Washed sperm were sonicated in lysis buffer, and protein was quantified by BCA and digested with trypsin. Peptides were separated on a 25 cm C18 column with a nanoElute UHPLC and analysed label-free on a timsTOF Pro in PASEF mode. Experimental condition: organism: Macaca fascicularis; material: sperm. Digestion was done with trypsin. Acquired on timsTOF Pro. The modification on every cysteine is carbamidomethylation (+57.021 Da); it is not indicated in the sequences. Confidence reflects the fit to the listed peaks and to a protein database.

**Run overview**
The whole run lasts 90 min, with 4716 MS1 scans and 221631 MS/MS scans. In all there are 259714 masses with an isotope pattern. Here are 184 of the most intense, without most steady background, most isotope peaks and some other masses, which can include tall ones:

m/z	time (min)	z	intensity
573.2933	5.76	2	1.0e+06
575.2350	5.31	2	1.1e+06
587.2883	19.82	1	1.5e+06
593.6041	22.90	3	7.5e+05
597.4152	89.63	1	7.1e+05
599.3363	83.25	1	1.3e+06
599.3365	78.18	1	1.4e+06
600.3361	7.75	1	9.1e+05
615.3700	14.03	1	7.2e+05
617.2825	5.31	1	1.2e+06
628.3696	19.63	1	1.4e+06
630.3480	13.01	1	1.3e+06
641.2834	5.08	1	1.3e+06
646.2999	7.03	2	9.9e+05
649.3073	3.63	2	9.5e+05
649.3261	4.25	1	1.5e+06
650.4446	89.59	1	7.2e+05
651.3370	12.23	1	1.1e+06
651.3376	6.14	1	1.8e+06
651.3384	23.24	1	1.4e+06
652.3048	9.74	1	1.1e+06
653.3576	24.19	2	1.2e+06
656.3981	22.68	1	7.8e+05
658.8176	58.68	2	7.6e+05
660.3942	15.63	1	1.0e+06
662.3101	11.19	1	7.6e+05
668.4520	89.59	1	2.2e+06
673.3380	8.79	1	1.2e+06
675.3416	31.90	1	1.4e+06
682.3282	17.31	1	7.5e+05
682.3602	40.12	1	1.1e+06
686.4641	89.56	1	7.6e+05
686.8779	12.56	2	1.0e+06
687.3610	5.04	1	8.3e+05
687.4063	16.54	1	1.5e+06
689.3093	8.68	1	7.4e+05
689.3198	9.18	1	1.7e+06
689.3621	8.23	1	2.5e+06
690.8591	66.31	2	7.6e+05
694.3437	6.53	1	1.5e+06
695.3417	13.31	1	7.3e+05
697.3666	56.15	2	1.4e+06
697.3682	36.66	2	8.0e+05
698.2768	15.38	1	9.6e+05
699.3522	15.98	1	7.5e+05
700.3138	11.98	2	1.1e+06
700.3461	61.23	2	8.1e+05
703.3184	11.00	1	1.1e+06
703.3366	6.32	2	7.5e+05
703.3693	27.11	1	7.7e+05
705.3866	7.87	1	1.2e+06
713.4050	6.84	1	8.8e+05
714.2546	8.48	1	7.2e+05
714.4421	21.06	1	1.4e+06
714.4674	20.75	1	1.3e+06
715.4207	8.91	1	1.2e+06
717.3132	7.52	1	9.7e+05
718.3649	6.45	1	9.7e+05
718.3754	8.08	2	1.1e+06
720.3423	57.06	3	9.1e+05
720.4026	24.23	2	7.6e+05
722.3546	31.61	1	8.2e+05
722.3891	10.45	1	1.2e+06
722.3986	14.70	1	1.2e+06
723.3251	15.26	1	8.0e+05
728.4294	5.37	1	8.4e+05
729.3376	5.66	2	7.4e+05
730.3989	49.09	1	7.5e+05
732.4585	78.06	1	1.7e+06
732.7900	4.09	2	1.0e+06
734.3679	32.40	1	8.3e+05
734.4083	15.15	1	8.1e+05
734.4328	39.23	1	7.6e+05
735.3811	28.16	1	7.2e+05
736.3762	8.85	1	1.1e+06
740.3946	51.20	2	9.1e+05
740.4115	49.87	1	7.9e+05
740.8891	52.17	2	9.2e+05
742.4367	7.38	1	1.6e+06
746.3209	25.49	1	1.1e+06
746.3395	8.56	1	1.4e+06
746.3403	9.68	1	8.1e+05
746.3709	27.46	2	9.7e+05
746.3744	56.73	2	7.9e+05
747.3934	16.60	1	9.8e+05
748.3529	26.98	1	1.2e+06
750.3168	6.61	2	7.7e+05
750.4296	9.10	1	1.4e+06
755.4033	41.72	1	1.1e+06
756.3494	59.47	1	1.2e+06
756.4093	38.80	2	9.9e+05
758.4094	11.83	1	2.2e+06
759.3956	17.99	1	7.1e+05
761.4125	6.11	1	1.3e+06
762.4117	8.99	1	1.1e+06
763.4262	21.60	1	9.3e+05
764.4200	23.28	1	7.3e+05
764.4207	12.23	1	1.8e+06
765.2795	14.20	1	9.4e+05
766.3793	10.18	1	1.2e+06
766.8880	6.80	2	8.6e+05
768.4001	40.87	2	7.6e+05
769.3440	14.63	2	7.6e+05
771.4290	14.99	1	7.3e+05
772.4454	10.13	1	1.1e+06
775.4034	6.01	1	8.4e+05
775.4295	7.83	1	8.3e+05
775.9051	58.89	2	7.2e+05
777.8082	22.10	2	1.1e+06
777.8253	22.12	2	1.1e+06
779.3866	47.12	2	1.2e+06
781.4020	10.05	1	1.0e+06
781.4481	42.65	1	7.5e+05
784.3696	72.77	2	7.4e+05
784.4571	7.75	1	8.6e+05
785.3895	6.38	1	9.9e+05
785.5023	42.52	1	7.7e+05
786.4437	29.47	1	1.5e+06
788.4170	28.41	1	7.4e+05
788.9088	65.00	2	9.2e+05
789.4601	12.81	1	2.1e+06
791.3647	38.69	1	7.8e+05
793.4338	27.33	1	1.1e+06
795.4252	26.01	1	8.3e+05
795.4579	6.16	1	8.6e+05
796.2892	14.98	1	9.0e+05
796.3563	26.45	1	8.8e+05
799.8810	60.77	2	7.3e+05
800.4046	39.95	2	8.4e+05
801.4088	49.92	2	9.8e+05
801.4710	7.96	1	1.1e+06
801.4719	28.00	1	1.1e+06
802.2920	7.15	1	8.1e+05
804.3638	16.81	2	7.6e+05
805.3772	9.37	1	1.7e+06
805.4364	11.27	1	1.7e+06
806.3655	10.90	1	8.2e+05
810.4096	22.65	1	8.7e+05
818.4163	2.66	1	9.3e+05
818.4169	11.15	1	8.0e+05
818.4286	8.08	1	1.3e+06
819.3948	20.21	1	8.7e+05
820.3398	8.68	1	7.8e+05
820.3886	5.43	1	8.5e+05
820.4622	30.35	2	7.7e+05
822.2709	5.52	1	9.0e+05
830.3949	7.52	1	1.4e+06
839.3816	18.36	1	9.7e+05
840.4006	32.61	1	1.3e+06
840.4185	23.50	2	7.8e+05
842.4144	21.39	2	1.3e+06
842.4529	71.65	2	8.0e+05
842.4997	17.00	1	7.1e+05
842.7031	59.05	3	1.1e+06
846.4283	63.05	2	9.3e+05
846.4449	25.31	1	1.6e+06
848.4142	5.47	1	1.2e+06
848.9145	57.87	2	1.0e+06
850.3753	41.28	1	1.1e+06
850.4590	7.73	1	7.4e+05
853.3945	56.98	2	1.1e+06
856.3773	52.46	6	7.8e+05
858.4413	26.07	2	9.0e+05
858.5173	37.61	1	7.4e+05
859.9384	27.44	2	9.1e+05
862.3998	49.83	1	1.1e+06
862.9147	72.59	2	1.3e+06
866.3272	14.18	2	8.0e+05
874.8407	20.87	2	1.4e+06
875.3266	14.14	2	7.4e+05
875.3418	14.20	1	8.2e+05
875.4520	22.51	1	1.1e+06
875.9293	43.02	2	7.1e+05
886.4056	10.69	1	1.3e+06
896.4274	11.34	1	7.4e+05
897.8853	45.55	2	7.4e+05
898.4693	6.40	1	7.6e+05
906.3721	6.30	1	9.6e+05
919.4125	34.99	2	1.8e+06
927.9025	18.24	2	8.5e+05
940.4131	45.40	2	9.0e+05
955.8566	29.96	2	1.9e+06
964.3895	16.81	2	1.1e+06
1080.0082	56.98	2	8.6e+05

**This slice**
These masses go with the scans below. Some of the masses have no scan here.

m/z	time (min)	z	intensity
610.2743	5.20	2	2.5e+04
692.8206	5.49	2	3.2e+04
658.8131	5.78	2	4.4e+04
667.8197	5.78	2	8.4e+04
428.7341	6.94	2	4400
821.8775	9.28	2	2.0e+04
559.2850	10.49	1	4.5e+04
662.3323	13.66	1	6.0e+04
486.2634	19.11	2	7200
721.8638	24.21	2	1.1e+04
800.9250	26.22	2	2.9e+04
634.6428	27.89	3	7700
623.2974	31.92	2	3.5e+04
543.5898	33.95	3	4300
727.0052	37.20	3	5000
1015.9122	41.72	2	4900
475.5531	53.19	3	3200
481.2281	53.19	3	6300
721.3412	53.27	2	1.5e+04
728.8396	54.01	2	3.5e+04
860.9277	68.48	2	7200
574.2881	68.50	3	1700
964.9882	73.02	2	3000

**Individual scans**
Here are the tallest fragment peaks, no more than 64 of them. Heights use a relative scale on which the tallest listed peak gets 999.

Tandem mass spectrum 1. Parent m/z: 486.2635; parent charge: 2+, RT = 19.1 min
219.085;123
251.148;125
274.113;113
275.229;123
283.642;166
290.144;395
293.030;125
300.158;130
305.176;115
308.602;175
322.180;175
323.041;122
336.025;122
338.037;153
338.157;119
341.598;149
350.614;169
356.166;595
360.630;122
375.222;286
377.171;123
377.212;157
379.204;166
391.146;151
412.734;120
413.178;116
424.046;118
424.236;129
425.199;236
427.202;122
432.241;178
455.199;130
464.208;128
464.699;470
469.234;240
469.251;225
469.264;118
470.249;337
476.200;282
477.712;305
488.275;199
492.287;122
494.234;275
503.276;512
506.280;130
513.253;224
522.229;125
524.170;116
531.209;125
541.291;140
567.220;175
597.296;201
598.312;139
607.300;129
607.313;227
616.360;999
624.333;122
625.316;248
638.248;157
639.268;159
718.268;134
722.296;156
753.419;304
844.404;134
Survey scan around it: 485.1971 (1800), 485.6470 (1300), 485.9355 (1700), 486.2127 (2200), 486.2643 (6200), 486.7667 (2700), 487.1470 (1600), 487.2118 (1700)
Proposed peptide: FAHLAGLDK (confident, 99%)
Assignments:
m/z 338.16: b3-H2O
m/z 356.17: b3
m/z 375.22: y3
m/z 377.21: y7 2+
m/z 379.20: int(HLAG)
m/z 412.73: y8 2+
m/z 432.24: y4
m/z 469.25: b4
m/z 503.28: y5
m/z 616.36: y6
m/z 753.42: y7

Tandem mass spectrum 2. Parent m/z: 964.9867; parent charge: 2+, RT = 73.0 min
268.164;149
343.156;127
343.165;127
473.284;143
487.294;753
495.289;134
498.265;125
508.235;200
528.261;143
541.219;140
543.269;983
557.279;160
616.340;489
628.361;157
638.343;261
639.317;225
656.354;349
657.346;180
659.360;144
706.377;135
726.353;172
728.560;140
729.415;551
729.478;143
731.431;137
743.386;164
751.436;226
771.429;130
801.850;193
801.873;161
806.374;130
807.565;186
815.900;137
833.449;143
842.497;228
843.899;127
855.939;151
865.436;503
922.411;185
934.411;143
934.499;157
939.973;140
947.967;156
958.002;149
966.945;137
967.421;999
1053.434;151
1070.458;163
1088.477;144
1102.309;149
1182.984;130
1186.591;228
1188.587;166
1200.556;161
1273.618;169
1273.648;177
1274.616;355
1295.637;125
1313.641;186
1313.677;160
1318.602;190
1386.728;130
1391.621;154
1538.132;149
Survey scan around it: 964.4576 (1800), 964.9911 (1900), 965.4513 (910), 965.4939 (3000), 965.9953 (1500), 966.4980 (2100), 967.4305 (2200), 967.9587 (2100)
Proposed peptide: SLVNEISDNDILEALQR (probable, 90%)
Assignments:
m/z 343.16: int(VNE)
m/z 487.29: y4
m/z 543.27: b5
m/z 616.34: y5
m/z 628.36: a6
m/z 638.34: b6-H2O
m/z 639.32: b6-NH3
m/z 656.35: b6
m/z 726.35: b7-NH3
m/z 729.42: y6
m/z 743.39: b7
m/z 842.50: y7
m/z 855.94: y15-H2O 2+
m/z 1070.46: b10-NH3
m/z 1186.59: y10
m/z 1200.56: b11
m/z 1273.62: y11
m/z 1295.64: b12-H2O
m/z 1313.64: b12
m/z 1386.73: y12

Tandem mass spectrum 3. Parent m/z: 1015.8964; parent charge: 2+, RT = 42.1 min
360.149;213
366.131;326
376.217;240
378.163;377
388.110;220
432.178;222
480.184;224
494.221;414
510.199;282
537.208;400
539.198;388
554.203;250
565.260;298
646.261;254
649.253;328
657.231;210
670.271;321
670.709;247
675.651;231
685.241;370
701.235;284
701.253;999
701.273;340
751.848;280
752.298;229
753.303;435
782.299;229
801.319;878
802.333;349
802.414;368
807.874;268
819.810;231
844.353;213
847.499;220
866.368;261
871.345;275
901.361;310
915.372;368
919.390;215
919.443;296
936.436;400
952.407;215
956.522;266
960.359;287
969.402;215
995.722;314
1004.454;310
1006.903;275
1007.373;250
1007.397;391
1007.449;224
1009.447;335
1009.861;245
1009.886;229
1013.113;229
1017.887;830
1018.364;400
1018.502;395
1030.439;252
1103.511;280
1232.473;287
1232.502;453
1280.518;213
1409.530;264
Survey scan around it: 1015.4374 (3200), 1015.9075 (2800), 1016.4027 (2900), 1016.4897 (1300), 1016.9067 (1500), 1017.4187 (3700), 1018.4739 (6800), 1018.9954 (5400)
Proposed peptide: ETFCYVAMNYEEEM[+15.9949]AK (probable, 90%)
Assignments:
m/z 360.15: b3-H2O
m/z 378.16: b3
m/z 494.22: y4
m/z 701.25: b5
m/z 752.30: y6
m/z 782.30: b6-H2O
m/z 871.35: b7
m/z 915.37: y7
m/z 1006.90: parent-H2O 2+
m/z 1007.40: parent-NH3 2+

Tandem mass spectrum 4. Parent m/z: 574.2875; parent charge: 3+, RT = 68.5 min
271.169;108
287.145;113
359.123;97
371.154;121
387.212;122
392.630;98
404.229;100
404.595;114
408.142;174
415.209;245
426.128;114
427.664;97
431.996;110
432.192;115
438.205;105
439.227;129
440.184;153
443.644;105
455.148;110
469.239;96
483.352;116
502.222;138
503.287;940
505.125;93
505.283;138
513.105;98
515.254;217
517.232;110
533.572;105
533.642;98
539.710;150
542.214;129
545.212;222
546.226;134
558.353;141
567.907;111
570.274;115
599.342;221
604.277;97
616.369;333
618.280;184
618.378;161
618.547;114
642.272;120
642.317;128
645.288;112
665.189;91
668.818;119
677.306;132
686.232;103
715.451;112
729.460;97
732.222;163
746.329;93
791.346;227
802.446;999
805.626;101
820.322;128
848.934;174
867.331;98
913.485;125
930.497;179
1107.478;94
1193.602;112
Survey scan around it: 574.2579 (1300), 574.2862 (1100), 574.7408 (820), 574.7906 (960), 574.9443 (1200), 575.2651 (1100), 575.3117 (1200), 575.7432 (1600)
Proposed peptide: VSDLNDFQWISQLR (probable, 90%)
Assignments:
m/z 415.21: b4
m/z 503.29: y4
m/z 515.25: int(QWIS)
m/z 599.34: y5-NH3
m/z 616.37: y5
m/z 791.35: b7
m/z 802.45: y6
m/z 913.49: y7-NH3
m/z 930.50: y7

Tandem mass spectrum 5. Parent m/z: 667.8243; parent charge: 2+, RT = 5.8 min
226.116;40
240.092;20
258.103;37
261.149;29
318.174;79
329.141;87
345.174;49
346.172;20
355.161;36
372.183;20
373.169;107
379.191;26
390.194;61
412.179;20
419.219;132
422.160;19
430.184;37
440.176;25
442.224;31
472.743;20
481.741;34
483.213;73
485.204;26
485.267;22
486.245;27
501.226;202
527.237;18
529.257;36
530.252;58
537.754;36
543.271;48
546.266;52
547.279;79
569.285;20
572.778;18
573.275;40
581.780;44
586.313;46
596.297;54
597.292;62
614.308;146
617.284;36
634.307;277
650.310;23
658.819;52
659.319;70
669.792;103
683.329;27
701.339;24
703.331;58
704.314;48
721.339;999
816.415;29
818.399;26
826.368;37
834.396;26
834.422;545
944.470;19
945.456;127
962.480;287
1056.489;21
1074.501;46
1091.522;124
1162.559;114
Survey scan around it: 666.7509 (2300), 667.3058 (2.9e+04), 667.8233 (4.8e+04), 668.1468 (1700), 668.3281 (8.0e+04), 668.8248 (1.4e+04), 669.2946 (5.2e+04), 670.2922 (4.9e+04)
Proposed peptide: ATAEQISSQTGNK (confident, 99%)
Assignments:
m/z 226.12: b3-H2O
m/z 261.15: y2
m/z 318.17: y3
m/z 329.14: int(AEQ)
m/z 345.17: a4
m/z 355.16: b4-H2O
m/z 373.17: b4
m/z 419.22: y4
m/z 442.22: int(AEQI)
m/z 472.74: y9-H2O 2+
m/z 481.74: y9 2+
m/z 483.21: b5-H2O
m/z 501.23: b5
m/z 530.25: y5-NH3
m/z 537.75: y10-NH3 2+
m/z 546.27: y10 2+
m/z 547.28: y5
m/z 572.78: y11-H2O 2+
m/z 573.28: y11-NH3 2+
m/z 581.78: y11 2+
m/z 586.31: a6
m/z 596.30: b6-H2O
m/z 614.31: b6
m/z 617.28: y6-NH3
m/z 634.31: y6
m/z 658.82: parent-H2O 2+
m/z 659.32: parent-NH3 2+
m/z 683.33: b7-H2O
m/z 701.34: b7
m/z 703.33: y7-H2O
m/z 704.31: y7-NH3
m/z 721.34: y7
m/z 816.42: y8-H2O
m/z 834.42: y8
m/z 944.47: y9-H2O
m/z 945.46: y9-NH3
m/z 962.48: y9
m/z 1056.49: b11-H2O
m/z 1074.50: b11
m/z 1091.52: y10
m/z 1162.56: y11

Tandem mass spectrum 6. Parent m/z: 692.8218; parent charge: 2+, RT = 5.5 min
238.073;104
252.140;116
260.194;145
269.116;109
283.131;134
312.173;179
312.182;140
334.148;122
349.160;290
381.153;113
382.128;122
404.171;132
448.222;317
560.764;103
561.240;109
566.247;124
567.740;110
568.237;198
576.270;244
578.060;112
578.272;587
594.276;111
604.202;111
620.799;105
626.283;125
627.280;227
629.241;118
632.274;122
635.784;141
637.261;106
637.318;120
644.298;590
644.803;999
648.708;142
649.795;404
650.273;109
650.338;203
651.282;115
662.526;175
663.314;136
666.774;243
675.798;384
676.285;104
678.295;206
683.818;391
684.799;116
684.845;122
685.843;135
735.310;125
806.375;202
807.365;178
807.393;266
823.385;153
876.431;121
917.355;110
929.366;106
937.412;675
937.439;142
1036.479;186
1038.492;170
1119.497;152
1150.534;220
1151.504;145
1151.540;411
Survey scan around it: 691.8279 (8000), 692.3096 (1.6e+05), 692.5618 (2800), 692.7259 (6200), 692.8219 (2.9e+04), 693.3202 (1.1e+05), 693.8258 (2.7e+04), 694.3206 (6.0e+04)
Proposed peptide: PHNVMIDHEHR (confident, 99%)
Assignments:
m/z 312.18: y2
m/z 349.16: b3
m/z 448.22: b4
m/z 561.24: y4-NH3
m/z 578.27: y4
m/z 635.78: y10-NH3 2+
m/z 644.30: y10 2+
m/z 676.29: y5-NH3
m/z 683.82: parent-H2O 2+
m/z 806.38: y6
m/z 807.39: b7
m/z 937.44: y7
m/z 1036.48: y8
m/z 1150.53: y9

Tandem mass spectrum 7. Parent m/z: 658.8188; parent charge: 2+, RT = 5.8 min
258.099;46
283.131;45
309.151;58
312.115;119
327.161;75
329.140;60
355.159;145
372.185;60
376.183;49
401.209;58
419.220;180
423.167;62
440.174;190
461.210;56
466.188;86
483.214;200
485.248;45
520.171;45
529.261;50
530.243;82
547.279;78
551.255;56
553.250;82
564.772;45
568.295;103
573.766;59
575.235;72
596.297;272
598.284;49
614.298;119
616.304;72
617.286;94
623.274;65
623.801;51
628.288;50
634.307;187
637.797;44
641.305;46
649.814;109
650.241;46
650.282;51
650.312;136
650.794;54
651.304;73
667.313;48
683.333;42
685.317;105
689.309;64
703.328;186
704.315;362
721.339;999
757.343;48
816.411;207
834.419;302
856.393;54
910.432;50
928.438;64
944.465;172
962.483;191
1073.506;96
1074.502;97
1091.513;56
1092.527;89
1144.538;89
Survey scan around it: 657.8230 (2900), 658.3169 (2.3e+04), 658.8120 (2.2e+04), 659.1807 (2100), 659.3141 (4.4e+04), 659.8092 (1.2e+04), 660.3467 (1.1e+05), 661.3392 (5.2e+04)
Compared with scan 5, this peptide measures about 18.01 Da lighter. The peaks in common include that scan's y4, y5, y6, y7, y8, y9 and y10. Shifted by that mass: scan 5's b4 to 355.16, b5 to 483.21, b6 to 596.30, b7 to 683.33.
Proposed peptide: AT[-18.0106]AEQISSQTGNK (possible, 55%) / ATAE[-18.0106]QISSQTGNK (unlikely, 30%)
Positional isomers that this scan does not fully resolve.
Assignments (best match):
m/z 327.16: a4
m/z 329.14: int(AEQ)
m/z 355.16: b4
m/z 401.21: y4-H2O
m/z 419.22: y4
m/z 466.19: b5-NH3
m/z 483.21: b5
m/z 529.26: y5-H2O
m/z 530.24: y5-NH3
m/z 547.28: y5
m/z 596.30: b6
m/z 614.30: y12-H2O 2+
m/z 616.30: y6-H2O
m/z 617.29: y6-NH3
m/z 634.31: y6
m/z 649.81: parent-H2O 2+
m/z 650.31: parent-NH3 2+
m/z 683.33: b7
m/z 703.33: y7-H2O
m/z 704.32: y7-NH3
m/z 721.34: y7
m/z 816.41: y8-H2O
m/z 834.42: y8
m/z 944.47: y9-H2O
m/z 962.48: y9
m/z 1073.51: y10-H2O
m/z 1074.50: y10-NH3
m/z 1091.51: y10
m/z 1144.54: y11-H2O

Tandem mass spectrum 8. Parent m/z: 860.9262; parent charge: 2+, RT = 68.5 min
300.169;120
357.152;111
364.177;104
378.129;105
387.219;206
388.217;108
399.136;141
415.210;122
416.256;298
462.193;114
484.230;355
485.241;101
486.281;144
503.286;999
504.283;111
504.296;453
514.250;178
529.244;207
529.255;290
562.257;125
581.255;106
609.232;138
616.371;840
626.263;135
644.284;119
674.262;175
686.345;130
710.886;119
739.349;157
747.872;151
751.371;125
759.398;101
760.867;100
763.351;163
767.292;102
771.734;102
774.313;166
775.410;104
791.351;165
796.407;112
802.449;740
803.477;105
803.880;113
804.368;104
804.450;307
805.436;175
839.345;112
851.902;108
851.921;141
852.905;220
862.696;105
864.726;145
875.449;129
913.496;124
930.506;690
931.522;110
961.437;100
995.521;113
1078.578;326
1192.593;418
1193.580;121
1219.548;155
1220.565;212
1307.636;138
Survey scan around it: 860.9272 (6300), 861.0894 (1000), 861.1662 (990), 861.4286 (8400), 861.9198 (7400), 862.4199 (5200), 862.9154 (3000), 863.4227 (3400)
The same neutral mass as scan 4, at another charge and at about the same time. The peaks in common include that scan's b4, b7, y4, y5, y6 and y7.
Proposed peptide: VSDLNDFQWISQLR (confident, 99%)
Assignments:
m/z 387.22: a4
m/z 415.21: b4
m/z 416.26: y3
m/z 503.29: y4
m/z 529.26: b5
m/z 616.37: y5
m/z 626.26: b6-H2O
m/z 644.28: b6
m/z 763.35: a7
m/z 774.31: b7-NH3
m/z 791.35: b7
m/z 802.45: y6
m/z 851.92: parent-H2O 2+
m/z 930.51: y7
m/z 1192.59: y9

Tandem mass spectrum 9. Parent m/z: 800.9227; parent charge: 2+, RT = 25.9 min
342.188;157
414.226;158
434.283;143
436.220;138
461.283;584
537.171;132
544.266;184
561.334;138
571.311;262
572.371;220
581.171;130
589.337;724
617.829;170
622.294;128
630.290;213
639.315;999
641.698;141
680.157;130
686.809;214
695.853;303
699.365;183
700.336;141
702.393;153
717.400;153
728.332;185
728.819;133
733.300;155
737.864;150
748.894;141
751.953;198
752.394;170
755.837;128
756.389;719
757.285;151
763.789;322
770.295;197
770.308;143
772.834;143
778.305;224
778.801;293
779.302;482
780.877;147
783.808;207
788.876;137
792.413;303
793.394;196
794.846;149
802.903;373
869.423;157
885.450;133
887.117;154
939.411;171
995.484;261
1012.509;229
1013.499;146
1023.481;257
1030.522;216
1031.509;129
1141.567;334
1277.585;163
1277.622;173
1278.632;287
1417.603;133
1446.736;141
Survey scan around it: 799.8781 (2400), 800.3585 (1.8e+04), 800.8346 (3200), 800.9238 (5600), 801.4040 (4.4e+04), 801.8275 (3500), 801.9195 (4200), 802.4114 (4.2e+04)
Proposed peptide: PLLHQQQGQGPLER (confident, 99%)
Assignments:
m/z 414.23: b7-H2O 2+
m/z 461.28: b4
m/z 571.31: y5
m/z 589.34: b5
m/z 639.32: y11 2+
m/z 695.85: y12 2+
m/z 699.37: y6
m/z 717.40: b6
m/z 752.39: y13 2+
m/z 756.39: y7
m/z 792.41: parent-NH3 2+
m/z 885.45: b8-NH3
m/z 995.48: y9-NH3
m/z 1012.51: y9
m/z 1013.50: b9-NH3
m/z 1030.52: b9
m/z 1277.62: y11

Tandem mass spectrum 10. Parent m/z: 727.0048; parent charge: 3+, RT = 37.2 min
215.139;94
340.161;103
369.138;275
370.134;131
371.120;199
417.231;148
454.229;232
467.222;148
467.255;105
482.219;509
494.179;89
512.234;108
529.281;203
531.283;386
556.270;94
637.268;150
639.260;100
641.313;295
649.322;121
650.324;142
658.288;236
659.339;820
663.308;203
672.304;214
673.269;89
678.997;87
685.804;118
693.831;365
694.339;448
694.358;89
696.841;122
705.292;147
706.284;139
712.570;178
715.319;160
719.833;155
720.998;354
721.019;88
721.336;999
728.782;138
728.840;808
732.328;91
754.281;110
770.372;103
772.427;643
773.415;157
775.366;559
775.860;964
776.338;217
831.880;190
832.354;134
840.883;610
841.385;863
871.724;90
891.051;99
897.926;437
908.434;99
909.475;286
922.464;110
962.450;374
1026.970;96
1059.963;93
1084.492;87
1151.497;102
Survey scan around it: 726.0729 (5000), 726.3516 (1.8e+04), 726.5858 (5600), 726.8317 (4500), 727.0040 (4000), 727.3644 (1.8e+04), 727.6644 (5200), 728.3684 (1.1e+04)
Proposed peptide: QQEIMYSQDFHIQQVER (confident, 99%)
Assignments:
m/z 369.14: b3-NH3
m/z 482.22: b4-NH3
m/z 494.18: int(YSQD)
m/z 531.28: y4
m/z 641.31: y10-H2O 2+
m/z 650.32: y10 2+
m/z 659.34: y5
m/z 693.83: y11 2+
m/z 694.34: y11 2+ 13C
m/z 721.00: parent-H2O 3+
m/z 721.34: parent-NH3 3+
m/z 772.43: y6
m/z 775.37: y12 2+
m/z 831.88: y13-H2O 2+
m/z 840.88: y13 2+
m/z 841.39: y13 2+ 13C
m/z 909.48: y7

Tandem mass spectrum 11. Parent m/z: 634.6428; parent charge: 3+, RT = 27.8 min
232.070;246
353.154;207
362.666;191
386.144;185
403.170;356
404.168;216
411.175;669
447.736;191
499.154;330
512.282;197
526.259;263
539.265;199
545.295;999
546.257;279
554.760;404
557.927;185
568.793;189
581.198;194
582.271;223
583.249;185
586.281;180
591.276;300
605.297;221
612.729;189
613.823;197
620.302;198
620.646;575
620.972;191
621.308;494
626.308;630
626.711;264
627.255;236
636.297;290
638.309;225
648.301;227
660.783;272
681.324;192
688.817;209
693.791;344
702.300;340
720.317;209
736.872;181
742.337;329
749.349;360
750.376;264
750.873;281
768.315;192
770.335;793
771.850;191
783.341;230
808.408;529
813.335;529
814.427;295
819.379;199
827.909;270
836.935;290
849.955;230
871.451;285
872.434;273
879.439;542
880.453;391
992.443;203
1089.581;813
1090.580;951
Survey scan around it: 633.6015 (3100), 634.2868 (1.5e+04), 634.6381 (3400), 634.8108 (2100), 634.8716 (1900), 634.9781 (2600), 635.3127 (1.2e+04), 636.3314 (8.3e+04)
Proposed peptide: CAK[+43.0058]CLHPLANETFVAK (possible, 40%)
Assignments:
m/z 232.07: b2
m/z 386.14: b3-NH3
m/z 403.17: b3
m/z 411.18: int(CLH)
m/z 545.30: y10 2+
m/z 582.27: int(K[+43.0058]CLH)
m/z 613.82: y11 2+
m/z 626.31: int(PLANET)
m/z 660.78: b11-NH3 2+
m/z 750.38: y13 2+
m/z 750.87: y13 2+ 13C
m/z 808.41: y7
m/z 813.34: b6
m/z 871.45: y15 2+
m/z 879.44: y8
m/z 1089.58: y10
m/z 1090.58: y10 13C

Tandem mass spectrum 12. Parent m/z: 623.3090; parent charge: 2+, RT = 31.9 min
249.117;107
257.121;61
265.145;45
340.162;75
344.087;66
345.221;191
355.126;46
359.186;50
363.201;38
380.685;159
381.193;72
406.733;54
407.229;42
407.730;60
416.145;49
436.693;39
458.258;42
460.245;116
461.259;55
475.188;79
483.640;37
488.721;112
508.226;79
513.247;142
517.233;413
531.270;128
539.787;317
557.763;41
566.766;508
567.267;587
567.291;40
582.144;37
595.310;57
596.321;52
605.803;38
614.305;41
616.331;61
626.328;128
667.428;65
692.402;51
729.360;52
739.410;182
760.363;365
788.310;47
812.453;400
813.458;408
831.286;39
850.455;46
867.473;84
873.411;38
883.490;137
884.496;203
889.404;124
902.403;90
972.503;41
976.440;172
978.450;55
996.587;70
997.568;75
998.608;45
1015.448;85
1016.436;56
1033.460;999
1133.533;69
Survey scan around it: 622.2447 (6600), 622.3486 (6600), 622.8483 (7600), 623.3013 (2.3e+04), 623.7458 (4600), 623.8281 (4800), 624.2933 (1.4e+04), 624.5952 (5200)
Proposed peptide: IVGSEHYDVAR (confident, 99%)
Assignments:
m/z 345.22: y3
m/z 380.69: y6 2+
m/z 436.69: y7-NH3 2+
m/z 460.25: y4
m/z 488.72: y8 2+
m/z 508.23: y9-H2O 2+
m/z 517.23: y9 2+
m/z 557.76: y10-H2O 2+
m/z 566.77: y10 2+
m/z 567.27: y10 2+ 13C
m/z 614.31: parent-H2O 2+
m/z 760.36: y6
m/z 889.40: y7
m/z 976.44: y8
m/z 1015.45: y9-H2O
m/z 1016.44: y9-NH3
m/z 1033.46: y9

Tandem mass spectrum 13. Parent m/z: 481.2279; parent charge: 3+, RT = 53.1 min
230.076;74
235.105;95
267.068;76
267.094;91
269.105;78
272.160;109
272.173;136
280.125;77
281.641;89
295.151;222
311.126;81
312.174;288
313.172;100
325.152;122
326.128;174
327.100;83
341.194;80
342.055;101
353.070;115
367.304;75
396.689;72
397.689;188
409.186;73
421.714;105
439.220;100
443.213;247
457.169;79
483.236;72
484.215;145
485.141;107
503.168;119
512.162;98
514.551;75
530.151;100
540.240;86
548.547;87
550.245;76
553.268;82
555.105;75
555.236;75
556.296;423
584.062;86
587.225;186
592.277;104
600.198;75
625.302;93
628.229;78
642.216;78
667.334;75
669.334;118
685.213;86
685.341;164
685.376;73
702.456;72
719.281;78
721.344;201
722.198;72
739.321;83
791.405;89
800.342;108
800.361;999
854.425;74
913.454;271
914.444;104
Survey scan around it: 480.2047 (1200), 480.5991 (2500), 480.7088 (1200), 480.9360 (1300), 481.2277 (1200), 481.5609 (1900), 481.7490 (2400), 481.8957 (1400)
Proposed peptide: WLNDLDELMHR (confident, 99%)
Assignments:
m/z 272.17: a2
m/z 295.15: y2-NH3
m/z 312.17: y2
m/z 443.21: y3
m/z 556.30: y4
m/z 685.34: y5
m/z 721.34: parent 2+
m/z 800.36: y6
m/z 913.45: y7

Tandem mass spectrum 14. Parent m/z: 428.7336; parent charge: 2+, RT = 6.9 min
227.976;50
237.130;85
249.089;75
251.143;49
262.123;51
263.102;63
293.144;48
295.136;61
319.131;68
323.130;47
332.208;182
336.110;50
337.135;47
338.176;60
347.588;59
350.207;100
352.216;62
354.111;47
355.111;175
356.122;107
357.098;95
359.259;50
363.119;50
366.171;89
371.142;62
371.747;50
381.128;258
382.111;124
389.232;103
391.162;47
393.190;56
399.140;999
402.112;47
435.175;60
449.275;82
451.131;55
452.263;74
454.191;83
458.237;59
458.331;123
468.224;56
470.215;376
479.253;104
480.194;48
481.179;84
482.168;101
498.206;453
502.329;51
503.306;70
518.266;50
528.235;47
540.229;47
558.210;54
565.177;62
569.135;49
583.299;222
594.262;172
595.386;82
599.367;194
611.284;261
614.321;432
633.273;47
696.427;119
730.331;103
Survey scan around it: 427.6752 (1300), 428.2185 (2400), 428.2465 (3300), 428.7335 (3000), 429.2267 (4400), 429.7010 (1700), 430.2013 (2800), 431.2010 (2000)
Proposed peptide: CTHVLVK (probable, 95%)
Assignments:
m/z 338.18: int(THV)
m/z 359.26: y3
m/z 371.14: a3
m/z 381.13: b3-H2O
m/z 399.14: b3
m/z 458.33: y4
m/z 470.22: a4
m/z 480.19: b4-H2O
m/z 498.21: b4
m/z 583.30: a5
m/z 595.39: y5
m/z 611.28: b5
m/z 696.43: y6

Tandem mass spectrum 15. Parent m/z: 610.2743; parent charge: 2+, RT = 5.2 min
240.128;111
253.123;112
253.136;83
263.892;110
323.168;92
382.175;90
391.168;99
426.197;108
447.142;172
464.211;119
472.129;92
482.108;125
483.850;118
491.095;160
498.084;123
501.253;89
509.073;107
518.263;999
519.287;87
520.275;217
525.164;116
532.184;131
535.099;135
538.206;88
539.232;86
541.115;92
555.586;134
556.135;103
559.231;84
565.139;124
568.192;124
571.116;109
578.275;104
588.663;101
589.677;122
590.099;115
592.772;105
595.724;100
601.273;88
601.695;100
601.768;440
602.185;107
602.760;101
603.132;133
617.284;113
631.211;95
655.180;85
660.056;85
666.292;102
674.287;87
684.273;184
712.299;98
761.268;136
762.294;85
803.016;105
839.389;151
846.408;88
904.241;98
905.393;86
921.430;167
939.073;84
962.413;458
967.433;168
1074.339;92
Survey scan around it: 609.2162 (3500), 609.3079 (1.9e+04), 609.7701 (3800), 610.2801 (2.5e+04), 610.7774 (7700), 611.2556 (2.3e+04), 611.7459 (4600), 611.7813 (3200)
Proposed peptide: EKGEEEPPAPH (likely, 65%)
Assignments:
m/z 391.17: b7-H2O 2+
m/z 426.20: b4-H2O
m/z 518.26: y5
m/z 601.27: parent-H2O 2+
m/z 601.77: parent-NH3 2+
m/z 684.27: b6-H2O
m/z 905.39: y8
m/z 962.41: y9
m/z 967.43: b9

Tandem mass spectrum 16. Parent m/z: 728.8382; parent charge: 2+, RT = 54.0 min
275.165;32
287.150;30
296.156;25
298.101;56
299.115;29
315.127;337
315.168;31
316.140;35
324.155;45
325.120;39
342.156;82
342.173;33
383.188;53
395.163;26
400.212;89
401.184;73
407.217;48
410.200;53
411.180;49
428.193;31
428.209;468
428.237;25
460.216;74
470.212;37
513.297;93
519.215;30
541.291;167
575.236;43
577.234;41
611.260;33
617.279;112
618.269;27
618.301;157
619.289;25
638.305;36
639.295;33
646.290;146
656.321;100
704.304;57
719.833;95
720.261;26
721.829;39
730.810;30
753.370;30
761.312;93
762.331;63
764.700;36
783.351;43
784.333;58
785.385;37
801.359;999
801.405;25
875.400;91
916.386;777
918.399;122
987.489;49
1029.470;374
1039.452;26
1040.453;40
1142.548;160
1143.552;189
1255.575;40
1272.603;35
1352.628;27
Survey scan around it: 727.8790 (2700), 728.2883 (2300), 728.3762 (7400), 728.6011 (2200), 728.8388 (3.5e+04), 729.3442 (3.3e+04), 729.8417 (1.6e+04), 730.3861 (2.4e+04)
Proposed peptide: NAELIDPSFQWH (confident, 99%)
Assignments:
m/z 298.10: b3-NH3
m/z 315.13: b3
m/z 342.16: y2
m/z 400.21: a4
m/z 401.18: y6 2+
m/z 410.20: b4-H2O
m/z 411.18: b4-NH3
m/z 428.21: b4
m/z 460.22: int(PSFQ)
m/z 470.21: y3
m/z 513.30: a5
m/z 541.29: b5
m/z 617.28: y4
m/z 638.31: b6-H2O
m/z 639.30: b6-NH3
m/z 646.29: int(PSFQW)
m/z 656.32: b6
m/z 704.30: y5
m/z 719.83: parent-H2O 2+
m/z 753.37: b7
m/z 783.35: y6-H2O
m/z 784.33: y6-NH3
m/z 801.36: y6
m/z 916.39: y7
m/z 1029.47: y8
m/z 1142.55: y9
m/z 1143.55: y9 13C

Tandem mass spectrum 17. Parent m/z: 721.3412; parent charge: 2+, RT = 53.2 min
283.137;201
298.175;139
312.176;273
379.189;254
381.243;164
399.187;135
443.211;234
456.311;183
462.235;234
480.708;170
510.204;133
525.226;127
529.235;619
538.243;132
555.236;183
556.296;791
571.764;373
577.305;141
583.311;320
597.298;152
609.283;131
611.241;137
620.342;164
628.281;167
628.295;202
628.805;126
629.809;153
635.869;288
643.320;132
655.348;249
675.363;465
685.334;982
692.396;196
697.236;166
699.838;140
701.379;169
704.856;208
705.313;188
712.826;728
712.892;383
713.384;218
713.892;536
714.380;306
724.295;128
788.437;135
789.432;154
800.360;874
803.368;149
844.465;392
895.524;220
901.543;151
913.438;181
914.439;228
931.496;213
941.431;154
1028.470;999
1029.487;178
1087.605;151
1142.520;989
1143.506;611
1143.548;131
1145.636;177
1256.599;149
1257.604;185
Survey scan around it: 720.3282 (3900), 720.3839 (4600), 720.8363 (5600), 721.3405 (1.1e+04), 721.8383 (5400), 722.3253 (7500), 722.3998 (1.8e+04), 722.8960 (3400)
The same neutral mass as scan 13, at another charge and at about the same time. Recurring here: scan 13's y2, y3, y4, y5, y6 and y7.
Proposed peptide: WLNDLDELMHR (confident, 99%)
Assignments:
m/z 312.18: y2
m/z 443.21: y3
m/z 529.24: b4
m/z 556.30: y4
m/z 571.76: y9 2+
m/z 628.30: y10 2+
m/z 685.33: y5
m/z 712.83: parent-NH3 2+
m/z 800.36: y6
m/z 913.44: y7
m/z 1028.47: y8
m/z 1142.52: y9

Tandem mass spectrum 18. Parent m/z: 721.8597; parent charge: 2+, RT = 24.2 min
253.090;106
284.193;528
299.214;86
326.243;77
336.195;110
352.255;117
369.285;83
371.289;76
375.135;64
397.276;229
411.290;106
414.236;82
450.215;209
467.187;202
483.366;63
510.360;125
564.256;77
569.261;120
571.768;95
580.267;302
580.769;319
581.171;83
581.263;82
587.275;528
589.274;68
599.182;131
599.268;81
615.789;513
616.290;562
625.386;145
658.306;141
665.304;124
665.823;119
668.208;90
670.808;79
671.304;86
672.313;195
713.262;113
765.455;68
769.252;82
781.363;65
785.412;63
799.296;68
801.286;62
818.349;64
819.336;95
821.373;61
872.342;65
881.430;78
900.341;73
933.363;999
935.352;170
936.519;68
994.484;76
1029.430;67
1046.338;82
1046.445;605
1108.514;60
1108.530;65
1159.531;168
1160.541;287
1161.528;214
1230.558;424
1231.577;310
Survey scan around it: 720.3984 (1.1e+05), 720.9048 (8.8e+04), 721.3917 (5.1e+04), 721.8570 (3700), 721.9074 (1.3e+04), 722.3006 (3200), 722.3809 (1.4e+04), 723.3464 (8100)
Proposed peptide: LVALLDCAHDSTK (confident, 99%)
Assignments:
m/z 253.09: int(HD)
m/z 284.19: b3
m/z 369.29: a4
m/z 397.28: b4
m/z 450.22: y4
m/z 467.19: y8 2+
m/z 510.36: b5
m/z 569.26: y5-H2O
m/z 580.27: y10 2+
m/z 580.77: y10 2+ 13C
m/z 587.28: y5
m/z 589.27: b11-H2O 2+
m/z 615.79: y11 2+
m/z 616.29: y11 2+ 13C
m/z 625.39: b6
m/z 658.31: y6
m/z 785.41: b7
m/z 818.35: y7
m/z 933.36: y8
m/z 1029.43: y9-NH3
m/z 1046.45: y9
m/z 1108.53: b10
m/z 1159.53: y10
m/z 1230.56: y11

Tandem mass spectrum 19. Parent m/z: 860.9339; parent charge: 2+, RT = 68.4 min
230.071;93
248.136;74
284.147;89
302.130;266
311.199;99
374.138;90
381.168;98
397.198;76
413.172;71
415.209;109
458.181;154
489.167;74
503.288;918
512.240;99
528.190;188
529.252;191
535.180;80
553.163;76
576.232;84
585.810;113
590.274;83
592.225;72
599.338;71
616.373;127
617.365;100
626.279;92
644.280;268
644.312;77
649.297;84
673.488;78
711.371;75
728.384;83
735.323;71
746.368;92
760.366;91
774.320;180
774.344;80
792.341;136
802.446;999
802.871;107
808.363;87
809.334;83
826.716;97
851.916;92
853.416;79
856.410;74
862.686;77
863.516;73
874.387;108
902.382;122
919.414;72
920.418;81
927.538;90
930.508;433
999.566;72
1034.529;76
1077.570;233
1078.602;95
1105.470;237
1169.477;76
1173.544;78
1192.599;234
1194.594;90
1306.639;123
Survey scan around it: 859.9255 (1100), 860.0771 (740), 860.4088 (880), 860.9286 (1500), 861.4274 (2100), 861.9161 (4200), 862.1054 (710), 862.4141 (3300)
Same neutral mass as scan 4, at another charge and at about the same time. The peaks in common include scan 4's b4, y4, y5, y6 and y7.
Proposed peptide: VSDLNDFQWISQLR (probable, 90%)
Assignments:
m/z 302.13: b3
m/z 397.20: b4-H2O
m/z 415.21: b4
m/z 458.18: int(DLND)
m/z 503.29: y4
m/z 529.25: b5
m/z 599.34: y5-NH3
m/z 616.37: y5
m/z 626.28: b6-H2O
m/z 644.28: b6
m/z 774.32: b7-NH3
m/z 802.45: y6
m/z 802.87: y13-NH3 2+
m/z 851.92: parent-H2O 2+
m/z 902.38: b8-NH3
m/z 919.41: b8
m/z 920.42: b8 13C
m/z 930.51: y7
m/z 1077.57: y8
m/z 1105.47: b9
m/z 1192.60: y9
m/z 1306.64: y10

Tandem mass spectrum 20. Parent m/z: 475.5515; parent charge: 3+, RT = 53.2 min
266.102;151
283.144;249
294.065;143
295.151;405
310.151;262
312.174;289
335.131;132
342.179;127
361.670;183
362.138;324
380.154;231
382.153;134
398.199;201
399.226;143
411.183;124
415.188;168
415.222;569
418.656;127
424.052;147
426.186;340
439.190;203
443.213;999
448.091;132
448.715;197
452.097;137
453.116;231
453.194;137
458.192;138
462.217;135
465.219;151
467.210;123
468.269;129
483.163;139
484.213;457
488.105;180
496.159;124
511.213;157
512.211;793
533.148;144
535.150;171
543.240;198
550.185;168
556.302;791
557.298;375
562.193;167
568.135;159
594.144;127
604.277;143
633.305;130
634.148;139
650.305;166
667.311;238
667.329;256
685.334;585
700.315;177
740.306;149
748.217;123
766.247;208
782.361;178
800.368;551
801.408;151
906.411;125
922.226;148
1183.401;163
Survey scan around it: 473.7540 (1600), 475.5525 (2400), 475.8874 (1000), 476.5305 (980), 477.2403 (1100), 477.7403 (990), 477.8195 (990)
Compared with scan 13, the neutral mass is about 17.03 Da lighter. The peaks in common include scan 13's y2, y3, y4, y5 and y6.
Proposed peptide: WLN[-17.0265]DLDELMHR (likely, 65%)
Assignments:
m/z 295.15: y2-NH3
m/z 312.17: y2
m/z 380.15: b3-NH3
m/z 426.19: y3-NH3
m/z 443.21: y3
m/z 448.72: y7-NH3 2+
m/z 484.21: a4
m/z 512.21: b4
m/z 556.30: y4
m/z 667.33: y5-H2O
m/z 685.33: y5
m/z 740.31: b6
m/z 782.36: y6-H2O
m/z 800.37: y6

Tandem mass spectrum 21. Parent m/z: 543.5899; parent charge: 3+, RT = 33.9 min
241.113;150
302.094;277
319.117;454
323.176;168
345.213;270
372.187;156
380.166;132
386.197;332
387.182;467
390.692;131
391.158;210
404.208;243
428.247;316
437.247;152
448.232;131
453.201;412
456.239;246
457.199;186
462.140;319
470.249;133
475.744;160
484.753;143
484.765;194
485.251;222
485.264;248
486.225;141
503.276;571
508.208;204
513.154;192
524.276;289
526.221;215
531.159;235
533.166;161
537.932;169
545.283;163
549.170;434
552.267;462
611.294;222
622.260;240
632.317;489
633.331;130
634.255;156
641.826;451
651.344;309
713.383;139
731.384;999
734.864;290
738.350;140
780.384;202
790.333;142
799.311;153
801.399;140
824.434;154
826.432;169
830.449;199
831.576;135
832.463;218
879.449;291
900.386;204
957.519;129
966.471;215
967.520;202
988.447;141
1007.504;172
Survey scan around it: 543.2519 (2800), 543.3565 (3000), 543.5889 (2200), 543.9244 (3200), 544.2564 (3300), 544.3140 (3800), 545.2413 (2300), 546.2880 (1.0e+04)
Proposed peptide: CWDSIHVVEVQEK (confident, 99%)
Assignments:
m/z 319.12: a2
m/z 386.20: y3-H2O
m/z 387.18: y3-NH3
m/z 404.21: y3
m/z 437.25: int(SIHV)
m/z 453.20: int(DSIH)
m/z 456.24: int(VEVQ)
m/z 462.14: b3
m/z 475.74: y8-NH3 2+
m/z 485.26: y4-H2O
m/z 503.28: y4
m/z 531.16: b4-H2O
m/z 549.17: b4
m/z 632.32: y5
m/z 641.83: y11 2+
m/z 731.38: y6
m/z 734.86: y12 2+
m/z 799.31: b6
m/z 830.45: y7

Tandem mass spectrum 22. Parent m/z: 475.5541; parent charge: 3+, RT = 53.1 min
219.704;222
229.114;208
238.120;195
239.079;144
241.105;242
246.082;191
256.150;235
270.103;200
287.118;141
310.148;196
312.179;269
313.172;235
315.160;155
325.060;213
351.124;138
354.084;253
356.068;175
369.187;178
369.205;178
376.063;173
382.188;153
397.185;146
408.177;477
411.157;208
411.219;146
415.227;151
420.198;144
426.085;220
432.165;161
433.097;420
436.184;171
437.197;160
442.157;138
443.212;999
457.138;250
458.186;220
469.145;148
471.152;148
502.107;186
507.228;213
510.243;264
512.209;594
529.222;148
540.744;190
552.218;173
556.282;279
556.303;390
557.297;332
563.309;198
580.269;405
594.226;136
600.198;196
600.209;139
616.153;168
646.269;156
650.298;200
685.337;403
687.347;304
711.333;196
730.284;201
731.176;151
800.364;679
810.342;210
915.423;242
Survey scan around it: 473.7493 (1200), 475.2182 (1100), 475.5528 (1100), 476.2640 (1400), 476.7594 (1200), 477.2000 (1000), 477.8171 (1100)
Compared with scan 13, this peptide measures about 17.02 Da lighter. Recurring here: scan 13's y2, y3, y4, y5 and y6.
Proposed peptide: WLN[-17.0265]DLDELMHR (likely, 65%)
Assignments:
m/z 312.18: y2
m/z 369.19: a3
m/z 382.19: int(LMH)
m/z 397.19: b3
m/z 443.21: y3
m/z 512.21: b4
m/z 556.30: y4
m/z 685.34: y5
m/z 800.36: y6

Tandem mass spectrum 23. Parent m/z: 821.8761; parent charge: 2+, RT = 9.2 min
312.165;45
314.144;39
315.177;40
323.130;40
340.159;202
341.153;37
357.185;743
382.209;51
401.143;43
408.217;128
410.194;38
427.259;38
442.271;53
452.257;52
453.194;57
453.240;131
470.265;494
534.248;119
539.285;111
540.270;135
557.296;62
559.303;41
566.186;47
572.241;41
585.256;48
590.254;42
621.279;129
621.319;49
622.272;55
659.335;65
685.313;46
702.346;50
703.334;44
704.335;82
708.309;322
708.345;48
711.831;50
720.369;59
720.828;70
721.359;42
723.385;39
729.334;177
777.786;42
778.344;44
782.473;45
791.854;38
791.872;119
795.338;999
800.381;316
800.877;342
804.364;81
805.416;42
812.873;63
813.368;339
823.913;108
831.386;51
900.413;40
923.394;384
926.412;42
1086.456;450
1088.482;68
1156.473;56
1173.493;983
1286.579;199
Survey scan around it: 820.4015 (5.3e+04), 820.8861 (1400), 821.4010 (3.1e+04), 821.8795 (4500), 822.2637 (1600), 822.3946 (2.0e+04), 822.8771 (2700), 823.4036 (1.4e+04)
Proposed peptide: ANK[+43.0058]ISYQSSSTEER (likely, 75%) / [+43.0058]-ANKISYQSSSTEER (unlikely, 15%)
Positional isomers that this scan does not fully resolve.
Assignments (best match):
m/z 340.16: b3-NH3
m/z 357.19: b3
m/z 442.27: a4
m/z 452.26: b4-H2O
m/z 453.19: y8-H2O 2+
m/z 453.24: b4-NH3
m/z 470.27: b4
m/z 534.25: y4
m/z 539.29: b5-H2O
m/z 540.27: b5-NH3
m/z 557.30: b5
m/z 621.28: y5
m/z 702.35: b6-H2O
m/z 703.33: b6-NH3
m/z 708.31: y6
m/z 720.37: b6
m/z 720.83: y12-NH3 2+
m/z 729.33: y12 2+
m/z 795.34: y7
m/z 812.87: parent-H2O 2+
m/z 813.37: parent-NH3 2+
m/z 831.39: b7-NH3
m/z 923.39: y8
m/z 1086.46: y9
m/z 1156.47: y10-NH3
m/z 1173.49: y10
m/z 1286.58: y11

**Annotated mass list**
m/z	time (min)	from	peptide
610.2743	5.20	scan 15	EKGEEEPPAPH (uncertain)
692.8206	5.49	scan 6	PHNVMIDHEHR
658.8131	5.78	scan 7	AT[-18.0106]AEQISSQTGNK (site uncertain)
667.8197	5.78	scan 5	ATAEQISSQTGNK
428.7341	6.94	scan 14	CTHVLVK
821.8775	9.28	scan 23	ANK[+43.0058]ISYQSSSTEER (site uncertain)
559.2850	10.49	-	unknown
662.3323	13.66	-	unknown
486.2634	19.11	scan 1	FAHLAGLDK
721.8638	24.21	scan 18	LVALLDCAHDSTK
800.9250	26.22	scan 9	PLLHQQQGQGPLER
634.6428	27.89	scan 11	CAK[+43.0058]CLHPLANETFVAK (only a guess)
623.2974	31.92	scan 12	IVGSEHYDVAR
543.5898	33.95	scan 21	CWDSIHVVEVQEK
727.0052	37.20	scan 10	QQEIMYSQDFHIQQVER
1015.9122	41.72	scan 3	ETFCYVAMNYEEEM[+15.9949]AK
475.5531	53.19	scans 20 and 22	WLN[-17.0265]DLDELMHR (uncertain)
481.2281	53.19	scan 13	WLNDLDELMHR
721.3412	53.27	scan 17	WLNDLDELMHR
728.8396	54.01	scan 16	NAELIDPSFQWH
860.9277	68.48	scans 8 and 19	VSDLNDFQWISQLR
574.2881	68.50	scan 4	VSDLNDFQWISQLR
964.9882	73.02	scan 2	SLVNEISDNDILEALQR